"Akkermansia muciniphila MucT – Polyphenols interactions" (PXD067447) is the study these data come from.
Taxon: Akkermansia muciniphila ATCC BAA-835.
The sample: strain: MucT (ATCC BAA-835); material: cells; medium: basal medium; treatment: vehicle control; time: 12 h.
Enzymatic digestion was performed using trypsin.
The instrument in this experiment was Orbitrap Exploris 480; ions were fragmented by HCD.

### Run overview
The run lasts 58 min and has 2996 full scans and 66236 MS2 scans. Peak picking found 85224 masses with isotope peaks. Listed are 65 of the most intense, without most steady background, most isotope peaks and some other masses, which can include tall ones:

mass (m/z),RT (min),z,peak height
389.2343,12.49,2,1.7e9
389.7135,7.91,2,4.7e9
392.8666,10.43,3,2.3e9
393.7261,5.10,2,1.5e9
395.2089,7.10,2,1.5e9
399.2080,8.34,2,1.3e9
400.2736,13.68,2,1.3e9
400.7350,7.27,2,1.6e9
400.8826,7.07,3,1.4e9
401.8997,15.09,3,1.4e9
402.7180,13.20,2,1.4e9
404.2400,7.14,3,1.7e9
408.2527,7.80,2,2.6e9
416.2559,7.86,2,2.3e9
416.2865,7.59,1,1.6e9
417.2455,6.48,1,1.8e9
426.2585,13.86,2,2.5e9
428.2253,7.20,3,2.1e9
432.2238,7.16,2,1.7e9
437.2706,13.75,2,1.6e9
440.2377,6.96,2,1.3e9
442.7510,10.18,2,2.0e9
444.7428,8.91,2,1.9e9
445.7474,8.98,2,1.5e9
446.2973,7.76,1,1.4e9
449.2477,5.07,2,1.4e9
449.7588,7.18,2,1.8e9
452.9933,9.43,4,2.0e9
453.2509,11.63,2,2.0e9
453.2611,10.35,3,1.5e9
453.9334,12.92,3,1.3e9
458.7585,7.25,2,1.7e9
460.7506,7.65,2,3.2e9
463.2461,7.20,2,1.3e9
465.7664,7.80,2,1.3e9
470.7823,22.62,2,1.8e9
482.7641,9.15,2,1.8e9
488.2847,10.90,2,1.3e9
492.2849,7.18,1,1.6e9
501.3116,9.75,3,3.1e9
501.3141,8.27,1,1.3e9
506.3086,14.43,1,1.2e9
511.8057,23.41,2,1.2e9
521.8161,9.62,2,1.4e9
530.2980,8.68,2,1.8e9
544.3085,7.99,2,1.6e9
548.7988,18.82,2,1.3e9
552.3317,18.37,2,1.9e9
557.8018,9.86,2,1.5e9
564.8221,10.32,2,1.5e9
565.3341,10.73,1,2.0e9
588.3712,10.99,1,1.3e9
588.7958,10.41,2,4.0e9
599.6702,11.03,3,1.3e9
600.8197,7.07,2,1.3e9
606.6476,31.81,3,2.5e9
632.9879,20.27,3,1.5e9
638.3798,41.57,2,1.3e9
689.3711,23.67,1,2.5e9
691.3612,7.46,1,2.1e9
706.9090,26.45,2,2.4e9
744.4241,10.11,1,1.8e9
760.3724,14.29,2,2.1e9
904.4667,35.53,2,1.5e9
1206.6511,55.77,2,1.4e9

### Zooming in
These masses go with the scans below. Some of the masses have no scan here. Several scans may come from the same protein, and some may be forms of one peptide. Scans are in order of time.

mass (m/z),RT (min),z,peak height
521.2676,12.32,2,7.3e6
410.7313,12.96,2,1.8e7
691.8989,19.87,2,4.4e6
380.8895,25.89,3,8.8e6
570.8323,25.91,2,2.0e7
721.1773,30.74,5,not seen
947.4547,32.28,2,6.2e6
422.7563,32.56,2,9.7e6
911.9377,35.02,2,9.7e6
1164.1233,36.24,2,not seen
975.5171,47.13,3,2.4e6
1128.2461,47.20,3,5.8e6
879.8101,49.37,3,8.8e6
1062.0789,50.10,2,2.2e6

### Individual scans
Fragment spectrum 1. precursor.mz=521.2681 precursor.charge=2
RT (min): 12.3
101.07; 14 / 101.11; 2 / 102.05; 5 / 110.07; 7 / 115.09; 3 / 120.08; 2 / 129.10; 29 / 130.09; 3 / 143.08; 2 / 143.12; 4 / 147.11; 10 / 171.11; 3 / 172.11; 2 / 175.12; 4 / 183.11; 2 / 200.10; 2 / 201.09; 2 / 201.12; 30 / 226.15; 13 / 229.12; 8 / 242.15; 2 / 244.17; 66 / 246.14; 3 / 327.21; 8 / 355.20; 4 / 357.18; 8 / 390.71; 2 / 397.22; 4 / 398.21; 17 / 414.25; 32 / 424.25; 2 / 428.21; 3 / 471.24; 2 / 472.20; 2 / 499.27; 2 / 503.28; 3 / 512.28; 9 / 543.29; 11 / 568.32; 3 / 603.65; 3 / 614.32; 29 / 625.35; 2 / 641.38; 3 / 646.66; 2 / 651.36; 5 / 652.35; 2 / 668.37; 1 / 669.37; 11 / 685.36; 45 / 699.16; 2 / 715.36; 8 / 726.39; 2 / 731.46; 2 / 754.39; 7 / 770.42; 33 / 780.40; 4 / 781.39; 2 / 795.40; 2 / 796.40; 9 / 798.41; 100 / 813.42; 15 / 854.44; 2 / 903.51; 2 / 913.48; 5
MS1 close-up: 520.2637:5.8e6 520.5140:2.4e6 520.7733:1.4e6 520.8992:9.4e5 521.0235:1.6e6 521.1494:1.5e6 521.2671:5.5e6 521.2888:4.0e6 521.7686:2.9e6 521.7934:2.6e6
Proposed sequence: DLQAAEPAAR
Estimated probability: 0.99
Close rivals: none in contention
Source protein: Dihydroorotate dehydrogenase (quinone) (pyrD, B2UNA2)
Annotated peaks:
101.07,immonium Q
102.05,immonium E
175.12,y1
201.12,a2
229.12,b2
357.18,b3
397.22,y4-17
398.21,y8-18^2
414.25,y4
428.21,b4
543.29,y5
614.32,y6
685.36,y7
795.40,y8-18
813.42,y8

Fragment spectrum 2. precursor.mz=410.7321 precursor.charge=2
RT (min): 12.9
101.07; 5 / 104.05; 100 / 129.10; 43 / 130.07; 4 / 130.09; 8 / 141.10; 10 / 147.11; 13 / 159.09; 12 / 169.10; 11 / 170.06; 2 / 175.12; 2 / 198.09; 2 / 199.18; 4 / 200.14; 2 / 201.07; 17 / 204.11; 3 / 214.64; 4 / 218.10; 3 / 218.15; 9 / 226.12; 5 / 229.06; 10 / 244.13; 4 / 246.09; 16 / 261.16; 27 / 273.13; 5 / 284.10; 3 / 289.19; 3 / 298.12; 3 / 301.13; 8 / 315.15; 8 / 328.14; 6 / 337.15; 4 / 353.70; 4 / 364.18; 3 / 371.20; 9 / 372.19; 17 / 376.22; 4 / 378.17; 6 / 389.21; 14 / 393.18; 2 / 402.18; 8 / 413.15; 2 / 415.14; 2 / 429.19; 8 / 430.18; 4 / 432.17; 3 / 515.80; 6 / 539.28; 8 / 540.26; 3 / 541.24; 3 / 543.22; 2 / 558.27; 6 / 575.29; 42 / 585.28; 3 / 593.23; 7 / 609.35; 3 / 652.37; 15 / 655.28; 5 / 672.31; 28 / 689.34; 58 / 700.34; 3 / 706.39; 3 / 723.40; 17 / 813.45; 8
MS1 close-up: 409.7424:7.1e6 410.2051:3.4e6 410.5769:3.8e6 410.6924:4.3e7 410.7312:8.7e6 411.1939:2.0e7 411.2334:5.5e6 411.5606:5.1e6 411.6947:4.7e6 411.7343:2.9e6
Proposed sequence: PALYSAAK
Estimated probability: 0.99
Close rivals: none in contention
Source protein: Dihydroorotate dehydrogenase (quinone) (pyrD, B2UNA2)
Annotated peaks:
129.10,y1-18
130.09,y1-17
141.10,a2
147.11,y1
169.10,b2
200.14,y2-18
218.15,y2
289.19,y3
376.22,y4
539.28,y5
652.37,y6
723.40,y7

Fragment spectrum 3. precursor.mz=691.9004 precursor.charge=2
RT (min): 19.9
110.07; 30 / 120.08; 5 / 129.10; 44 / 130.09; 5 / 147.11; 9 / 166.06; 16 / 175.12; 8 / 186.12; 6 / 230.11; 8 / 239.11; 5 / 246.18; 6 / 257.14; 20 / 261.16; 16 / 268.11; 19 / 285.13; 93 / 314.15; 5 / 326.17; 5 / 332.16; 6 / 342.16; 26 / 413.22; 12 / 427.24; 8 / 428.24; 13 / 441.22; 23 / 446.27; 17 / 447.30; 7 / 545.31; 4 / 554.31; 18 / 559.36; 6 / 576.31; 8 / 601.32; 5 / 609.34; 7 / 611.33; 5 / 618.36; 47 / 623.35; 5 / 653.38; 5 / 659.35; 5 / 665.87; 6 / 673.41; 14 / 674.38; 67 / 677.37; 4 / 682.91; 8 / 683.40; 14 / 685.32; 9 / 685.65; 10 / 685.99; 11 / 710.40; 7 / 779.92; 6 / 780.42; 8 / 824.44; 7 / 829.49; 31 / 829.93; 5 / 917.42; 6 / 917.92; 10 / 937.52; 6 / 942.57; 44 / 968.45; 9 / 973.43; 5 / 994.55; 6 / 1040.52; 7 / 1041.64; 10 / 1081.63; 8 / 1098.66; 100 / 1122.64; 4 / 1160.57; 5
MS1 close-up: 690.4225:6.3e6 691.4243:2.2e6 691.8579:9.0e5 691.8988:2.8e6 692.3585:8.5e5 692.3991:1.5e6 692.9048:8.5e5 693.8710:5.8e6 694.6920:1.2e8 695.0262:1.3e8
Proposed sequence: FHGVLGVNIGKNK
Estimated probability: 0.99
Close rivals: none in contention
Source protein: Dihydroorotate dehydrogenase (quinone) (pyrD, B2UNA2)
Annotated peaks:
110.07,immonium H
120.08,immonium F
129.10,y1-18
130.09,y1-17
147.11,y1
186.12,internal GK
257.14,a2
261.16,y2
285.13,b2
342.16,b3
441.22,b4
554.31,b5
559.36,y5
611.33,b6
618.36,y12^2
710.40,b7
824.44,b8
829.49,y8
937.52,b9
942.57,y9
994.55,b10
1041.64,y10
1081.63,y11-17
1098.66,y11
1122.64,b11

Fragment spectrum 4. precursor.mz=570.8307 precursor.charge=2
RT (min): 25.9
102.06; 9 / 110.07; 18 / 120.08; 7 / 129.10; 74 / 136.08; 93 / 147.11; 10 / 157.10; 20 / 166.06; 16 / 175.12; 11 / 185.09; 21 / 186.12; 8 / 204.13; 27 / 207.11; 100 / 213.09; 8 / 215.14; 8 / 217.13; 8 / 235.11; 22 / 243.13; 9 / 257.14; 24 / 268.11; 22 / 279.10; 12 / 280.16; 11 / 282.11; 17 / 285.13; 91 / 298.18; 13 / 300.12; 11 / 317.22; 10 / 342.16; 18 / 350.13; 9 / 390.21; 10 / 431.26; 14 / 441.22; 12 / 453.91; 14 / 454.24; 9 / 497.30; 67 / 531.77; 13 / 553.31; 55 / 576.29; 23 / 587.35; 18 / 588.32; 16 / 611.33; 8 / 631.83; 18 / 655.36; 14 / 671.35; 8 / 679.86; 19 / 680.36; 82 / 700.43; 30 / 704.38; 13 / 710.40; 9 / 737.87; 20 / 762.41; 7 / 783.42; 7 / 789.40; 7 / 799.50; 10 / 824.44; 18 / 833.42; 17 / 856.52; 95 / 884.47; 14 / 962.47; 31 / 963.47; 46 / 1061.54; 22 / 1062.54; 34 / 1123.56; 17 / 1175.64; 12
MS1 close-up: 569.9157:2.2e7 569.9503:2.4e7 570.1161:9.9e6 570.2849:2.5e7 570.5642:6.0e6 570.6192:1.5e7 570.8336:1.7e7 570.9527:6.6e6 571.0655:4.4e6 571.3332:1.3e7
Compared with scan 3, this peptide measures about 242.14 Da lighter. Recurring here: that scan's b2, b3, b4, b6, b7, b8 and y1. Shifted by that mass: scan 3's y5 to 317.22 (y3 here), y8 to 587.35 (y6 here), y9 to 700.43 (y7 here), y10 to 799.50 (y8 here), y11 to 856.52 (y9 here).
Proposed sequence: FHGVLGVNIGK
Estimated probability: 0.99
Close rivals: none in contention
Source protein: Dihydroorotate dehydrogenase (quinone) (pyrD, B2UNA2)
Annotated peaks:
110.07,immonium H
120.08,immonium F
129.10,y1-18
147.11,y1
186.12,y2-18
204.13,y2
257.14,a2
285.13,b2
317.22,y3
342.16,b3
431.26,y4
441.22,b4
497.30,y10^2
587.35,y6
611.33,b6
700.43,y7
710.40,b7
799.50,y8
824.44,b8
856.52,y9
Probably mixed in: AYDPSLVEEKWQSR, charge 3, m/z 569.95; its peaks: y1 175.12, b2 235.11, b3 350.13, y3 390.21, y4 576.29, y5 704.38, y6 833.42, y7 962.47, y8 1061.54

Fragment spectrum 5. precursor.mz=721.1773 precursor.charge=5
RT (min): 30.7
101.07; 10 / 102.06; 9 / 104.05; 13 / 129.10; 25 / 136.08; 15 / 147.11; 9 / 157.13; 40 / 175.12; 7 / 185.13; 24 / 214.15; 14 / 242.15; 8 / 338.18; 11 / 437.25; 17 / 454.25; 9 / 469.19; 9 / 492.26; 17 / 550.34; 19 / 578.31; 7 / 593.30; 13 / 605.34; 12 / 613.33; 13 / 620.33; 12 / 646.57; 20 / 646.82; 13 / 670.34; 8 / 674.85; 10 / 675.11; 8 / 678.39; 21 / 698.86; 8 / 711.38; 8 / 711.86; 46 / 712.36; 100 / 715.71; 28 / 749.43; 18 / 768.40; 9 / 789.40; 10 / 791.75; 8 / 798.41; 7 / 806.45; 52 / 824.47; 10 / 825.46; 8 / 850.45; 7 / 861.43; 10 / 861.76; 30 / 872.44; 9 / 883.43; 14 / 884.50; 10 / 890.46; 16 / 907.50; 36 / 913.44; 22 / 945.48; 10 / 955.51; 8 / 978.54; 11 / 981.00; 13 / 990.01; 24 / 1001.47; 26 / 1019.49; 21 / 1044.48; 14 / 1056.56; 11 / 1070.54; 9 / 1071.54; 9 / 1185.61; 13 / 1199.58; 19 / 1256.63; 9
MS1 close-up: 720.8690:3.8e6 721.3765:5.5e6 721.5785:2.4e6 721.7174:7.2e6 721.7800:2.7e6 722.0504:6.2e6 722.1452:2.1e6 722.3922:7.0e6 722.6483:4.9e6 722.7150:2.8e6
Proposed sequence: SATRFHGVLGVNIGKNKITPNEDAAQDYLTCLR
Estimated probability: 0.60
Close rivals: none in contention
Source protein: Dihydroorotate dehydrogenase (quinone) (pyrD, B2UNA2), if the peptide is right
Annotated peaks:
101.07,immonium Q
102.06,immonium E
136.08,immonium Y
175.12,y1
492.26,y4
605.34,y5
620.33,b12^2
768.40,y6
883.43,y7
945.48,b27^3
Probably mixed in: AIDTLKLEGDEATGAQIVYR, charge 3, m/z 721.71; its peaks: b2 185.13, y2 338.18, y3 437.25, y4 550.34, y5 678.39, y6 749.43, y7 806.45, b8 884.50, y8 907.50, y9 978.54, b10 1056.56, b12 1256.63

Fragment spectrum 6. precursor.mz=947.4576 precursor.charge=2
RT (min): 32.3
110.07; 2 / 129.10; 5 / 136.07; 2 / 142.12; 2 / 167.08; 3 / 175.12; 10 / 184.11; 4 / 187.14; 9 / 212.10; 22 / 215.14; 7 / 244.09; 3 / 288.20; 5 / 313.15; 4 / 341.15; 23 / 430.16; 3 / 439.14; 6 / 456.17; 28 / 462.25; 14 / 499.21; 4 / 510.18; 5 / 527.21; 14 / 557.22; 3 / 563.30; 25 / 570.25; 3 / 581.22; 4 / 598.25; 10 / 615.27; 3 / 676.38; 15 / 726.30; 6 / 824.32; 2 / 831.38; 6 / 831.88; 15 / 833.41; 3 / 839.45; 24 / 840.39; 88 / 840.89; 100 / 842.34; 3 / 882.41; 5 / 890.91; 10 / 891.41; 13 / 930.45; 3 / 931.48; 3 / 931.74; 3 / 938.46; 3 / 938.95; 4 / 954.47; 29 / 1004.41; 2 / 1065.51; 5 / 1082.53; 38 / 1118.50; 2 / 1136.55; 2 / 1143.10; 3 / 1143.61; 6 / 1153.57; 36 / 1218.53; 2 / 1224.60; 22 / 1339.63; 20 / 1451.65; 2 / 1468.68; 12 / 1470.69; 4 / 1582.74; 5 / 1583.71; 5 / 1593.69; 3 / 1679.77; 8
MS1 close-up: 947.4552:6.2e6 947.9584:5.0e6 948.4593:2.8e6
Proposed sequence: ITPNEDAAQDYLTC(+71.04)LR
Estimated probability: 0.90
Close rivals: none in contention
Source protein: Dihydroorotate dehydrogenase (quinone) (pyrD, B2UNA2)
Annotated peaks:
136.07,immonium Y
175.12,y1
184.11,internal PN-28
187.14,a2
212.10,internal PN
215.14,b2
244.09,internal NE
288.20,y2
313.15,internal TPN
341.15,internal PNE
430.16,internal NEDA
456.17,internal PNED
462.25,y3
527.21,internal PNEDA
563.30,y4
598.25,internal PNEDAA
676.38,y5
831.38,y14-18^2
831.88,y14-17^2
839.45,y6
840.39,y14^2
840.89,y14^2 13C
882.41,y15-17^2
890.91,y15^2
891.41,y15^2 13C
938.95,precursor-17^2
954.47,y7
1065.51,y8-17
1082.53,y8
1136.55,y9-17
1153.57,y9
1218.53,b11
1224.60,y10
1339.63,y11
1451.65,y12-17
1468.68,y12
1679.77,y14

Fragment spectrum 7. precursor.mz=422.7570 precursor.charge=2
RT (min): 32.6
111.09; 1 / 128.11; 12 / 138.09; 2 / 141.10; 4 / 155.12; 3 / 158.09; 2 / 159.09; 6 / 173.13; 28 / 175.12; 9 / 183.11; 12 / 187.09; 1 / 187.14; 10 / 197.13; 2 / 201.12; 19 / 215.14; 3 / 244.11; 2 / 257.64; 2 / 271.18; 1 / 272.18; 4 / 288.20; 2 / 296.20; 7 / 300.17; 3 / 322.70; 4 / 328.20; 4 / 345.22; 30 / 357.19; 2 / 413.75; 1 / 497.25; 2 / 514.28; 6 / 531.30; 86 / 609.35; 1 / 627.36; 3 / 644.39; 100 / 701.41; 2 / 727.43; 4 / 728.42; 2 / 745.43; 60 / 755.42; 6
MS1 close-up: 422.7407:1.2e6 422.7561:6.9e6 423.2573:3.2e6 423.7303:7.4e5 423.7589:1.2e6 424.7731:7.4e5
Proposed sequence: VTLWGLR
Estimated probability: 0.99
Close rivals: none in contention
Source protein: Dihydroorotate dehydrogenase (quinone) (pyrD, B2UNA2)
Annotated peaks:
158.09,y1-17
159.09,immonium W
173.13,a2
175.12,y1
183.11,b2-18
187.14,internal TL-28
197.13,internal TL-18
201.12,b2
215.14,internal TL
244.11,internal WG
257.64,y4-17^2
271.18,y2-17
272.18,internal LW-28
288.20,y2
296.20,b3-18
300.17,internal LW
322.70,y5^2
328.20,y3-17
345.22,y3
357.19,internal LWG
413.75,precursor-18^2
514.28,y4-17
531.30,y4
627.36,y5-17
644.39,y5
727.43,y6-18
745.43,y6

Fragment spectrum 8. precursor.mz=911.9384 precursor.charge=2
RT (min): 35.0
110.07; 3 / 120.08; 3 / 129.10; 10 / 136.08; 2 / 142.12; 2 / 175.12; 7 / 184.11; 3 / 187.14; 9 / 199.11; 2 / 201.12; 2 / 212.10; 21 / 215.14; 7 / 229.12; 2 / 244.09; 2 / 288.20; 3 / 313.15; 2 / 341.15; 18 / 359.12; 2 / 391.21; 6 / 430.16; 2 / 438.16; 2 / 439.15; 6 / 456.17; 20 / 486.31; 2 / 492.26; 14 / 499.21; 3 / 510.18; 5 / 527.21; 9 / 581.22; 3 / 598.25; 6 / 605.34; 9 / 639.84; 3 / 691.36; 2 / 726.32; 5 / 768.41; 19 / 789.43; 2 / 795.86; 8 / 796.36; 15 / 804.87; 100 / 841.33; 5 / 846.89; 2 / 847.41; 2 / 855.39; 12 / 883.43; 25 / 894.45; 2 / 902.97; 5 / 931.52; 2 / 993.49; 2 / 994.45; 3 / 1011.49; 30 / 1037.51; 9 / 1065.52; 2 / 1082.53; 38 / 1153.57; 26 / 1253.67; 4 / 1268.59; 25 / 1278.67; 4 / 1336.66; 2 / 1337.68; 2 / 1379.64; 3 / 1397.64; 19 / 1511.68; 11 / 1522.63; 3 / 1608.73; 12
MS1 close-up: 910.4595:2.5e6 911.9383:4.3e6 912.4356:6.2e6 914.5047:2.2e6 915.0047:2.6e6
Against scan 6, the neutral mass is about 71.04 Da lighter. Recurring here: scan 6's b2, y1 and y2. Shifted by that mass: that scan's y3 to 391.21, y4 to 492.26, y5 to 605.34, y6 to 768.41, y7 to 883.43.
Proposed sequence: ITPNEDAAQDYLTCLR
Estimated probability: 0.99
Close rivals: none in contention
Source protein: Dihydroorotate dehydrogenase (quinone) (pyrD, B2UNA2)
Annotated peaks:
136.08,immonium Y
175.12,y1
184.11,internal PN-28
187.14,a2
199.11,internal TP
212.10,internal PN
215.14,b2
244.09,internal NE
288.20,y2
313.15,internal TPN
341.15,internal PNE
359.12,internal NED
391.21,y3
430.16,internal NEDA
456.17,internal PNED
492.26,y4
527.21,internal PNEDA
598.25,internal PNEDAA
605.34,y5
768.41,y6
795.86,y14-18^2
796.36,y14-17^2
804.87,y14^2
846.89,y15-17^2
855.39,y15^2
883.43,y7
1011.49,y8
1082.53,y9
1153.57,y10
1268.59,y11
1397.64,y12
1511.68,y13
1608.73,y14

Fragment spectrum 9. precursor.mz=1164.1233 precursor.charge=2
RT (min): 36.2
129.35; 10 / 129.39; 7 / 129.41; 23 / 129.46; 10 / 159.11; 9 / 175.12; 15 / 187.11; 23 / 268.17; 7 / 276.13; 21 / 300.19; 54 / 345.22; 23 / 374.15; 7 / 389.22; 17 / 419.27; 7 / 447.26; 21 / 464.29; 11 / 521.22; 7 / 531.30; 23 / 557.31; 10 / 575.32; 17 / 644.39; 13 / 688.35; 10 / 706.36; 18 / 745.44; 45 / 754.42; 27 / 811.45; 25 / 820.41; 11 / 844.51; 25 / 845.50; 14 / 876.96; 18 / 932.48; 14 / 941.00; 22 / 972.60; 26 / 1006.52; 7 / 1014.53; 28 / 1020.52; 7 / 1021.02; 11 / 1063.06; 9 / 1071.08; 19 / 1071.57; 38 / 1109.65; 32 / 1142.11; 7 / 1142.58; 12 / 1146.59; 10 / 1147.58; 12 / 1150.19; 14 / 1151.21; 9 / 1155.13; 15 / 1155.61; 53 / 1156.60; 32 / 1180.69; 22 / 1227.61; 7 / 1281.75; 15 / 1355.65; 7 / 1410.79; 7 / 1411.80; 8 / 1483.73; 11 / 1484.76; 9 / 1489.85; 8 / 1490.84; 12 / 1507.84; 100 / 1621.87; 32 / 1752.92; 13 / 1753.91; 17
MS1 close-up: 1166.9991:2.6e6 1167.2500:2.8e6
Compared with scan 7, this peptide measures about 1482.73 Da heavier. Recurring here: that scan's y1, y3, y4, y5 and y6.
Proposed sequence: SVLFQMNPETAHKVTLWGLR
Estimated probability: 0.99
Close rivals: none in contention
Source protein: Dihydroorotate dehydrogenase (quinone) (pyrD, B2UNA2)
Annotated peaks:
159.11,a2
175.12,y1
187.11,b2
276.13,internal FQ
300.19,b3
345.22,y3
374.15,internal QMN
389.22,internal LFQ
419.27,a4
447.26,b4
521.22,internal FQMN
531.30,y4
557.31,b5-18
575.32,b5
644.39,y5
688.35,b6-18
706.36,b6
745.44,y6
754.42,y13^2
811.45,y14^2
820.41,b7
844.51,y7
876.96,y15^2
932.48,y16-17^2
941.00,y16^2
972.60,y8
1014.53,y17^2
1020.52,b18^2
1021.02,b18^2 13C
1071.08,y18^2
1109.65,y9
1155.13,precursor-18^2
1155.61,precursor-17^2
1180.69,y10
1281.75,y11
1355.65,b12
1410.79,y12
1411.80,y12 13C
1483.73,b13
1489.85,y13-18
1490.84,y13-17
1507.84,y13
1621.87,y14
1752.92,y15
1753.91,y15 13C

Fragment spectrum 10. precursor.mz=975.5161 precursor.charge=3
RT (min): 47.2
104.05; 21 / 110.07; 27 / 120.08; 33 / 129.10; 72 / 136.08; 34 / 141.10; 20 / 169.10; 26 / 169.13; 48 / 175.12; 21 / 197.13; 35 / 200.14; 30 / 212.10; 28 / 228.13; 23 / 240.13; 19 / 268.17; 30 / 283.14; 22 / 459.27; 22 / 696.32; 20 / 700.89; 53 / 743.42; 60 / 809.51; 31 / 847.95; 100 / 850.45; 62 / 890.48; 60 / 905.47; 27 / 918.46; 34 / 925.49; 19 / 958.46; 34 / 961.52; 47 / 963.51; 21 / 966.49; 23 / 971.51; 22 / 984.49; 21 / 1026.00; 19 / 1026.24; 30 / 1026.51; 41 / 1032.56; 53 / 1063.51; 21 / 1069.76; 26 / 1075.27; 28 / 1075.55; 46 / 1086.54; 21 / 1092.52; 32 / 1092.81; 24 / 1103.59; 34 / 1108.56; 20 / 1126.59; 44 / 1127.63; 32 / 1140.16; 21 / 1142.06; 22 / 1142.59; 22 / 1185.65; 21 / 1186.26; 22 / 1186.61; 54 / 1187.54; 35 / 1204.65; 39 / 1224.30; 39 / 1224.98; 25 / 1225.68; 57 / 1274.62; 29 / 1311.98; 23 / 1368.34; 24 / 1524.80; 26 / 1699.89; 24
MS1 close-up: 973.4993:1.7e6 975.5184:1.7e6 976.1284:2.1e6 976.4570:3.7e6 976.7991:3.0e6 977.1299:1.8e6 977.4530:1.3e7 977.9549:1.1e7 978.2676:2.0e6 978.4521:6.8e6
Proposed sequence: MRVLPLVMGEVPSDPVEILGMKFPNR
Estimated probability: 0.90
Close rivals: none in contention
Source protein: Dihydroorotate dehydrogenase (quinone) (pyrD, B2UNA2)
Annotated peaks:
104.05,immonium M
120.08,immonium F
175.12,y1
700.89,y12^2
809.51,b7
850.45,y15^2
925.49,b17^2
984.49,y18-17^2
1126.59,b10
1204.65,y10
1225.68,b11
1524.80,b14
1699.89,y15
Probably mixed in: DWTHGVYVGATMGSEMTAAAFGNIGQVR, charge 3, m/z 976.13; its peaks: y4 459.27, b6 696.32, y7 743.42, y8 890.48, y9 961.52, y10 1032.56

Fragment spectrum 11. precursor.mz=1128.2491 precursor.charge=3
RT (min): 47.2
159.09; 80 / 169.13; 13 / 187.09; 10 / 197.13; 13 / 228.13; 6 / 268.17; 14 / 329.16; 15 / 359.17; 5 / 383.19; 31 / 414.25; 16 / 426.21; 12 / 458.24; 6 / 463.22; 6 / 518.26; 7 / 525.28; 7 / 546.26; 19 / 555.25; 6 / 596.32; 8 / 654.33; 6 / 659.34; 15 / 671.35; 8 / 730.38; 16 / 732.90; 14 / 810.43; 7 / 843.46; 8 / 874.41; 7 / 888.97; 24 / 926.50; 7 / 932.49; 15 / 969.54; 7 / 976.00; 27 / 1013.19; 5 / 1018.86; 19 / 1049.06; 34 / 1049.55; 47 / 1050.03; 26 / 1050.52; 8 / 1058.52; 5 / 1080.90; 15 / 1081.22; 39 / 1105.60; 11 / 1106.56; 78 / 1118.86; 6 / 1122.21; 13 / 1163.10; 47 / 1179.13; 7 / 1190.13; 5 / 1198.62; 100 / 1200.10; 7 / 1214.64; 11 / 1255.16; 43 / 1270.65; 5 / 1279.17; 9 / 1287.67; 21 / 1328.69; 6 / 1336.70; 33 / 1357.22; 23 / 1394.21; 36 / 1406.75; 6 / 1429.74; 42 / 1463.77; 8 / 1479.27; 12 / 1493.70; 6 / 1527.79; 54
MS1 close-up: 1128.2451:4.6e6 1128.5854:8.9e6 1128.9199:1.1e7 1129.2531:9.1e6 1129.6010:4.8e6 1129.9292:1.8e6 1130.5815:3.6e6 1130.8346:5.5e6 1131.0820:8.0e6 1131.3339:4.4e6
Proposed sequence: AAWPVADYIAINFSSPNTPGLRDLQAAEPAAR
Estimated probability: 0.99
Close rivals: none in contention
Source protein: Dihydroorotate dehydrogenase (quinone) (pyrD, B2UNA2)
Annotated peaks:
159.09,immonium W
169.13,internal PV-28
197.13,internal PV
268.17,internal PVA
329.16,b3
383.19,internal PVAD
414.25,y4
426.21,b4
463.22,internal ADYI
525.28,b5
546.26,internal PVADY
596.32,b6
659.34,internal PVADYI
732.90,y14^2
874.41,b8
888.97,y17^2
926.50,y9
932.49,y18^2
976.00,y19^2
1018.86,y29^3
1049.55,y20^2
1058.52,b10
1106.56,y21^2
1163.10,y22^2
1198.62,y23^2
1255.16,y24^2
1336.70,y25^2
1394.21,y26^2
1429.74,y27^2
1479.27,y28^2
1527.79,y29^2
Probably mixed in: GGLMVNVGVEAFLPGSQVDIIPPRDLNEYVGK, charge 3, m/z 1128.58; its peaks: b3 228.13, b4 359.17, b5 458.24, b7 671.35, b13 1287.67

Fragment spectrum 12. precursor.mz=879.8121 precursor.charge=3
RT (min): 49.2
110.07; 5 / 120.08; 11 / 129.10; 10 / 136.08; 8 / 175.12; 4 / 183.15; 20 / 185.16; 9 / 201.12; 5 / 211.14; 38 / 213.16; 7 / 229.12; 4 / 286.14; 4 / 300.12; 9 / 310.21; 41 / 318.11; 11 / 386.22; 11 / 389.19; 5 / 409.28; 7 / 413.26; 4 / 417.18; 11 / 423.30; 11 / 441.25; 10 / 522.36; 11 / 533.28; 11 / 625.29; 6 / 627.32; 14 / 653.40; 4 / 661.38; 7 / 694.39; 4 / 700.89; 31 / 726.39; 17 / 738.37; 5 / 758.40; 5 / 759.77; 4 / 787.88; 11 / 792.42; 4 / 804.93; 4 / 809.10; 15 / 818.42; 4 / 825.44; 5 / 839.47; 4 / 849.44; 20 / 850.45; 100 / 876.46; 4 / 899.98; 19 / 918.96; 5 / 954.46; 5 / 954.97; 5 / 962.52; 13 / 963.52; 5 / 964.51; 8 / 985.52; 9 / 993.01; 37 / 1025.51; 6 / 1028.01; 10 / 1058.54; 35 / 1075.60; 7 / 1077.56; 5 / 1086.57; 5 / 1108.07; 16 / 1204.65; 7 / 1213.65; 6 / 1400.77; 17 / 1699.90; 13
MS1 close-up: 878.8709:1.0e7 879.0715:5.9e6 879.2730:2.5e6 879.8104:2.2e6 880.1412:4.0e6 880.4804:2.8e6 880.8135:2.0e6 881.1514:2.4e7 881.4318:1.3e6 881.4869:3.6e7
Against scan 10, the neutral mass is about 287.11 Da lighter. Recurring here: that scan's y1, y10, y12^2, y15 and y15^2. Shifted by that mass: that scan's b10 to 839.47 (b8 here).
Proposed sequence: VLPLVMGEVPSDPVEILGMKFPNR
Estimated probability: 0.99
Close rivals: none in contention
Source protein: Dihydroorotate dehydrogenase (quinone) (pyrD, B2UNA2)
Annotated peaks:
120.08,immonium F
175.12,y1
183.15,internal LP-28
185.16,a2
201.12,internal EV-28
211.14,internal LP
213.16,b2
229.12,internal EV
286.14,internal GEV
300.12,internal PSD
310.21,b3
318.11,internal MGE
386.22,y3
417.18,internal VMGE
423.30,b4
441.25,internal PLVM
522.36,b5
533.28,y4
625.29,internal PSDPVE
627.32,internal PLVMGE
653.40,b6
661.38,y5
700.89,y12^2
758.40,y13^2
792.42,y6
809.10,y22^3
839.47,b8
849.44,y7
850.45,y15^2
899.98,y16^2
962.52,y8
964.51,y17^2
993.01,y18^2
1058.54,y19^2
1075.60,y9
1108.07,y20^2
1204.65,y10
1400.77,y12
1699.90,y15

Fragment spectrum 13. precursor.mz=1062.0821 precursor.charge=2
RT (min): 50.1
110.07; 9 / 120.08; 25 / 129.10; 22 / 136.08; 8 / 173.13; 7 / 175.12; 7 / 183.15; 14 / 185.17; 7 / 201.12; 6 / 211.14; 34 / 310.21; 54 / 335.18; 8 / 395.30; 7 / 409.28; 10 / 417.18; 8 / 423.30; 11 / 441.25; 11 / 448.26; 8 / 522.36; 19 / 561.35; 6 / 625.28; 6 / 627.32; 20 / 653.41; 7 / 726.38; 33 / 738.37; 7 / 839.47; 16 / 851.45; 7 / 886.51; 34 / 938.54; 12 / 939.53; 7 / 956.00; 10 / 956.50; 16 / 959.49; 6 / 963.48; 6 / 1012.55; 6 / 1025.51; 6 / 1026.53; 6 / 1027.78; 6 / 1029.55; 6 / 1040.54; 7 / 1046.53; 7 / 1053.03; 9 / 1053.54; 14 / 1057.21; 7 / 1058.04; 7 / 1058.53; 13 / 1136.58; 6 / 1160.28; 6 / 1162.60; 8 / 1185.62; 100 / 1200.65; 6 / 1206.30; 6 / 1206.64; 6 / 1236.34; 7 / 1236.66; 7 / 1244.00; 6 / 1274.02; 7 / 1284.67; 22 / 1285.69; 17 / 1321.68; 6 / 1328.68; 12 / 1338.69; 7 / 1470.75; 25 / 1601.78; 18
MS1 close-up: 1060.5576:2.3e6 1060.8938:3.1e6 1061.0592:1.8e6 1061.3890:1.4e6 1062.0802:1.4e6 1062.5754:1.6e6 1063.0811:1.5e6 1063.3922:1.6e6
Against scan 12, this peptide measures about 514.26 Da lighter. Shared peaks include that scan's b3, b4, b5, b6 and b8. Shifted by that mass: scan 12's y7 to 335.18 (y3 here), y8 to 448.26 (y4 here), y9 to 561.35 (y5 here), y12 to 886.51 (y8 here), y15 to 1185.62 (y11 here).
Proposed sequence: VLPLVMGEVPSDPVEILGMK
Estimated probability: 0.99
Close rivals: none in contention
Source protein: Dihydroorotate dehydrogenase (quinone) (pyrD, B2UNA2)
Annotated peaks:
129.10,y1-18
183.15,internal LP-28
185.17,a2
211.14,internal LP
310.21,b3
335.18,y3
395.30,a4
417.18,internal VMGE
423.30,b4
441.25,internal PLVM
448.26,y4
522.36,b5
561.35,y5
625.28,internal PSDPVE
627.32,internal PLVMGE
653.41,b6
839.47,b8
886.51,y8
938.54,b9
956.00,y18^2
956.50,y18^2 13C
1012.55,y19^2
1185.62,y11
1470.75,y14
1601.78,y15

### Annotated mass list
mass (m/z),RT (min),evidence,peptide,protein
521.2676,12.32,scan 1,DLQAAEPAAR,pyrD
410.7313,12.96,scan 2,PALYSAAK,pyrD
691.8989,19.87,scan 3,FHGVLGVNIGKNK,pyrD
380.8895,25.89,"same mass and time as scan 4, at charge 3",FHGVLGVNIGK,pyrD
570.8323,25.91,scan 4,FHGVLGVNIGK,pyrD
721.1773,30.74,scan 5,SATRFHGVLGVNIGKNKITPNEDAAQDYLTCLR (uncertain),"pyrD, if the peptide is right"
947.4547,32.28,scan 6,ITPNEDAAQDYLTC(+71.04)LR,pyrD
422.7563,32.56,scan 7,VTLWGLR,pyrD
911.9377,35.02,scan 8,ITPNEDAAQDYLTCLR,pyrD
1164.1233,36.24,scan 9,SVLFQMNPETAHKVTLWGLR,pyrD
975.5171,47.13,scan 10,MRVLPLVMGEVPSDPVEILGMKFPNR,pyrD
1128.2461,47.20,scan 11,AAWPVADYIAINFSSPNTPGLRDLQAAEPAAR,pyrD
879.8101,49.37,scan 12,VLPLVMGEVPSDPVEILGMKFPNR,pyrD
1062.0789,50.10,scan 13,VLPLVMGEVPSDPVEILGMK,pyrD

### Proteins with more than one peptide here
- Scans 1, 2, 3, 4, 6, 7, 8, 9, 10, 11, 12 and 13: 11 peptides of Dihydroorotate dehydrogenase (quinone) (pyrD, B2UNA2). These scans cover residues 3-30, 35-60 and 136-196 of its 348 residues. Scan 5 may belong here too.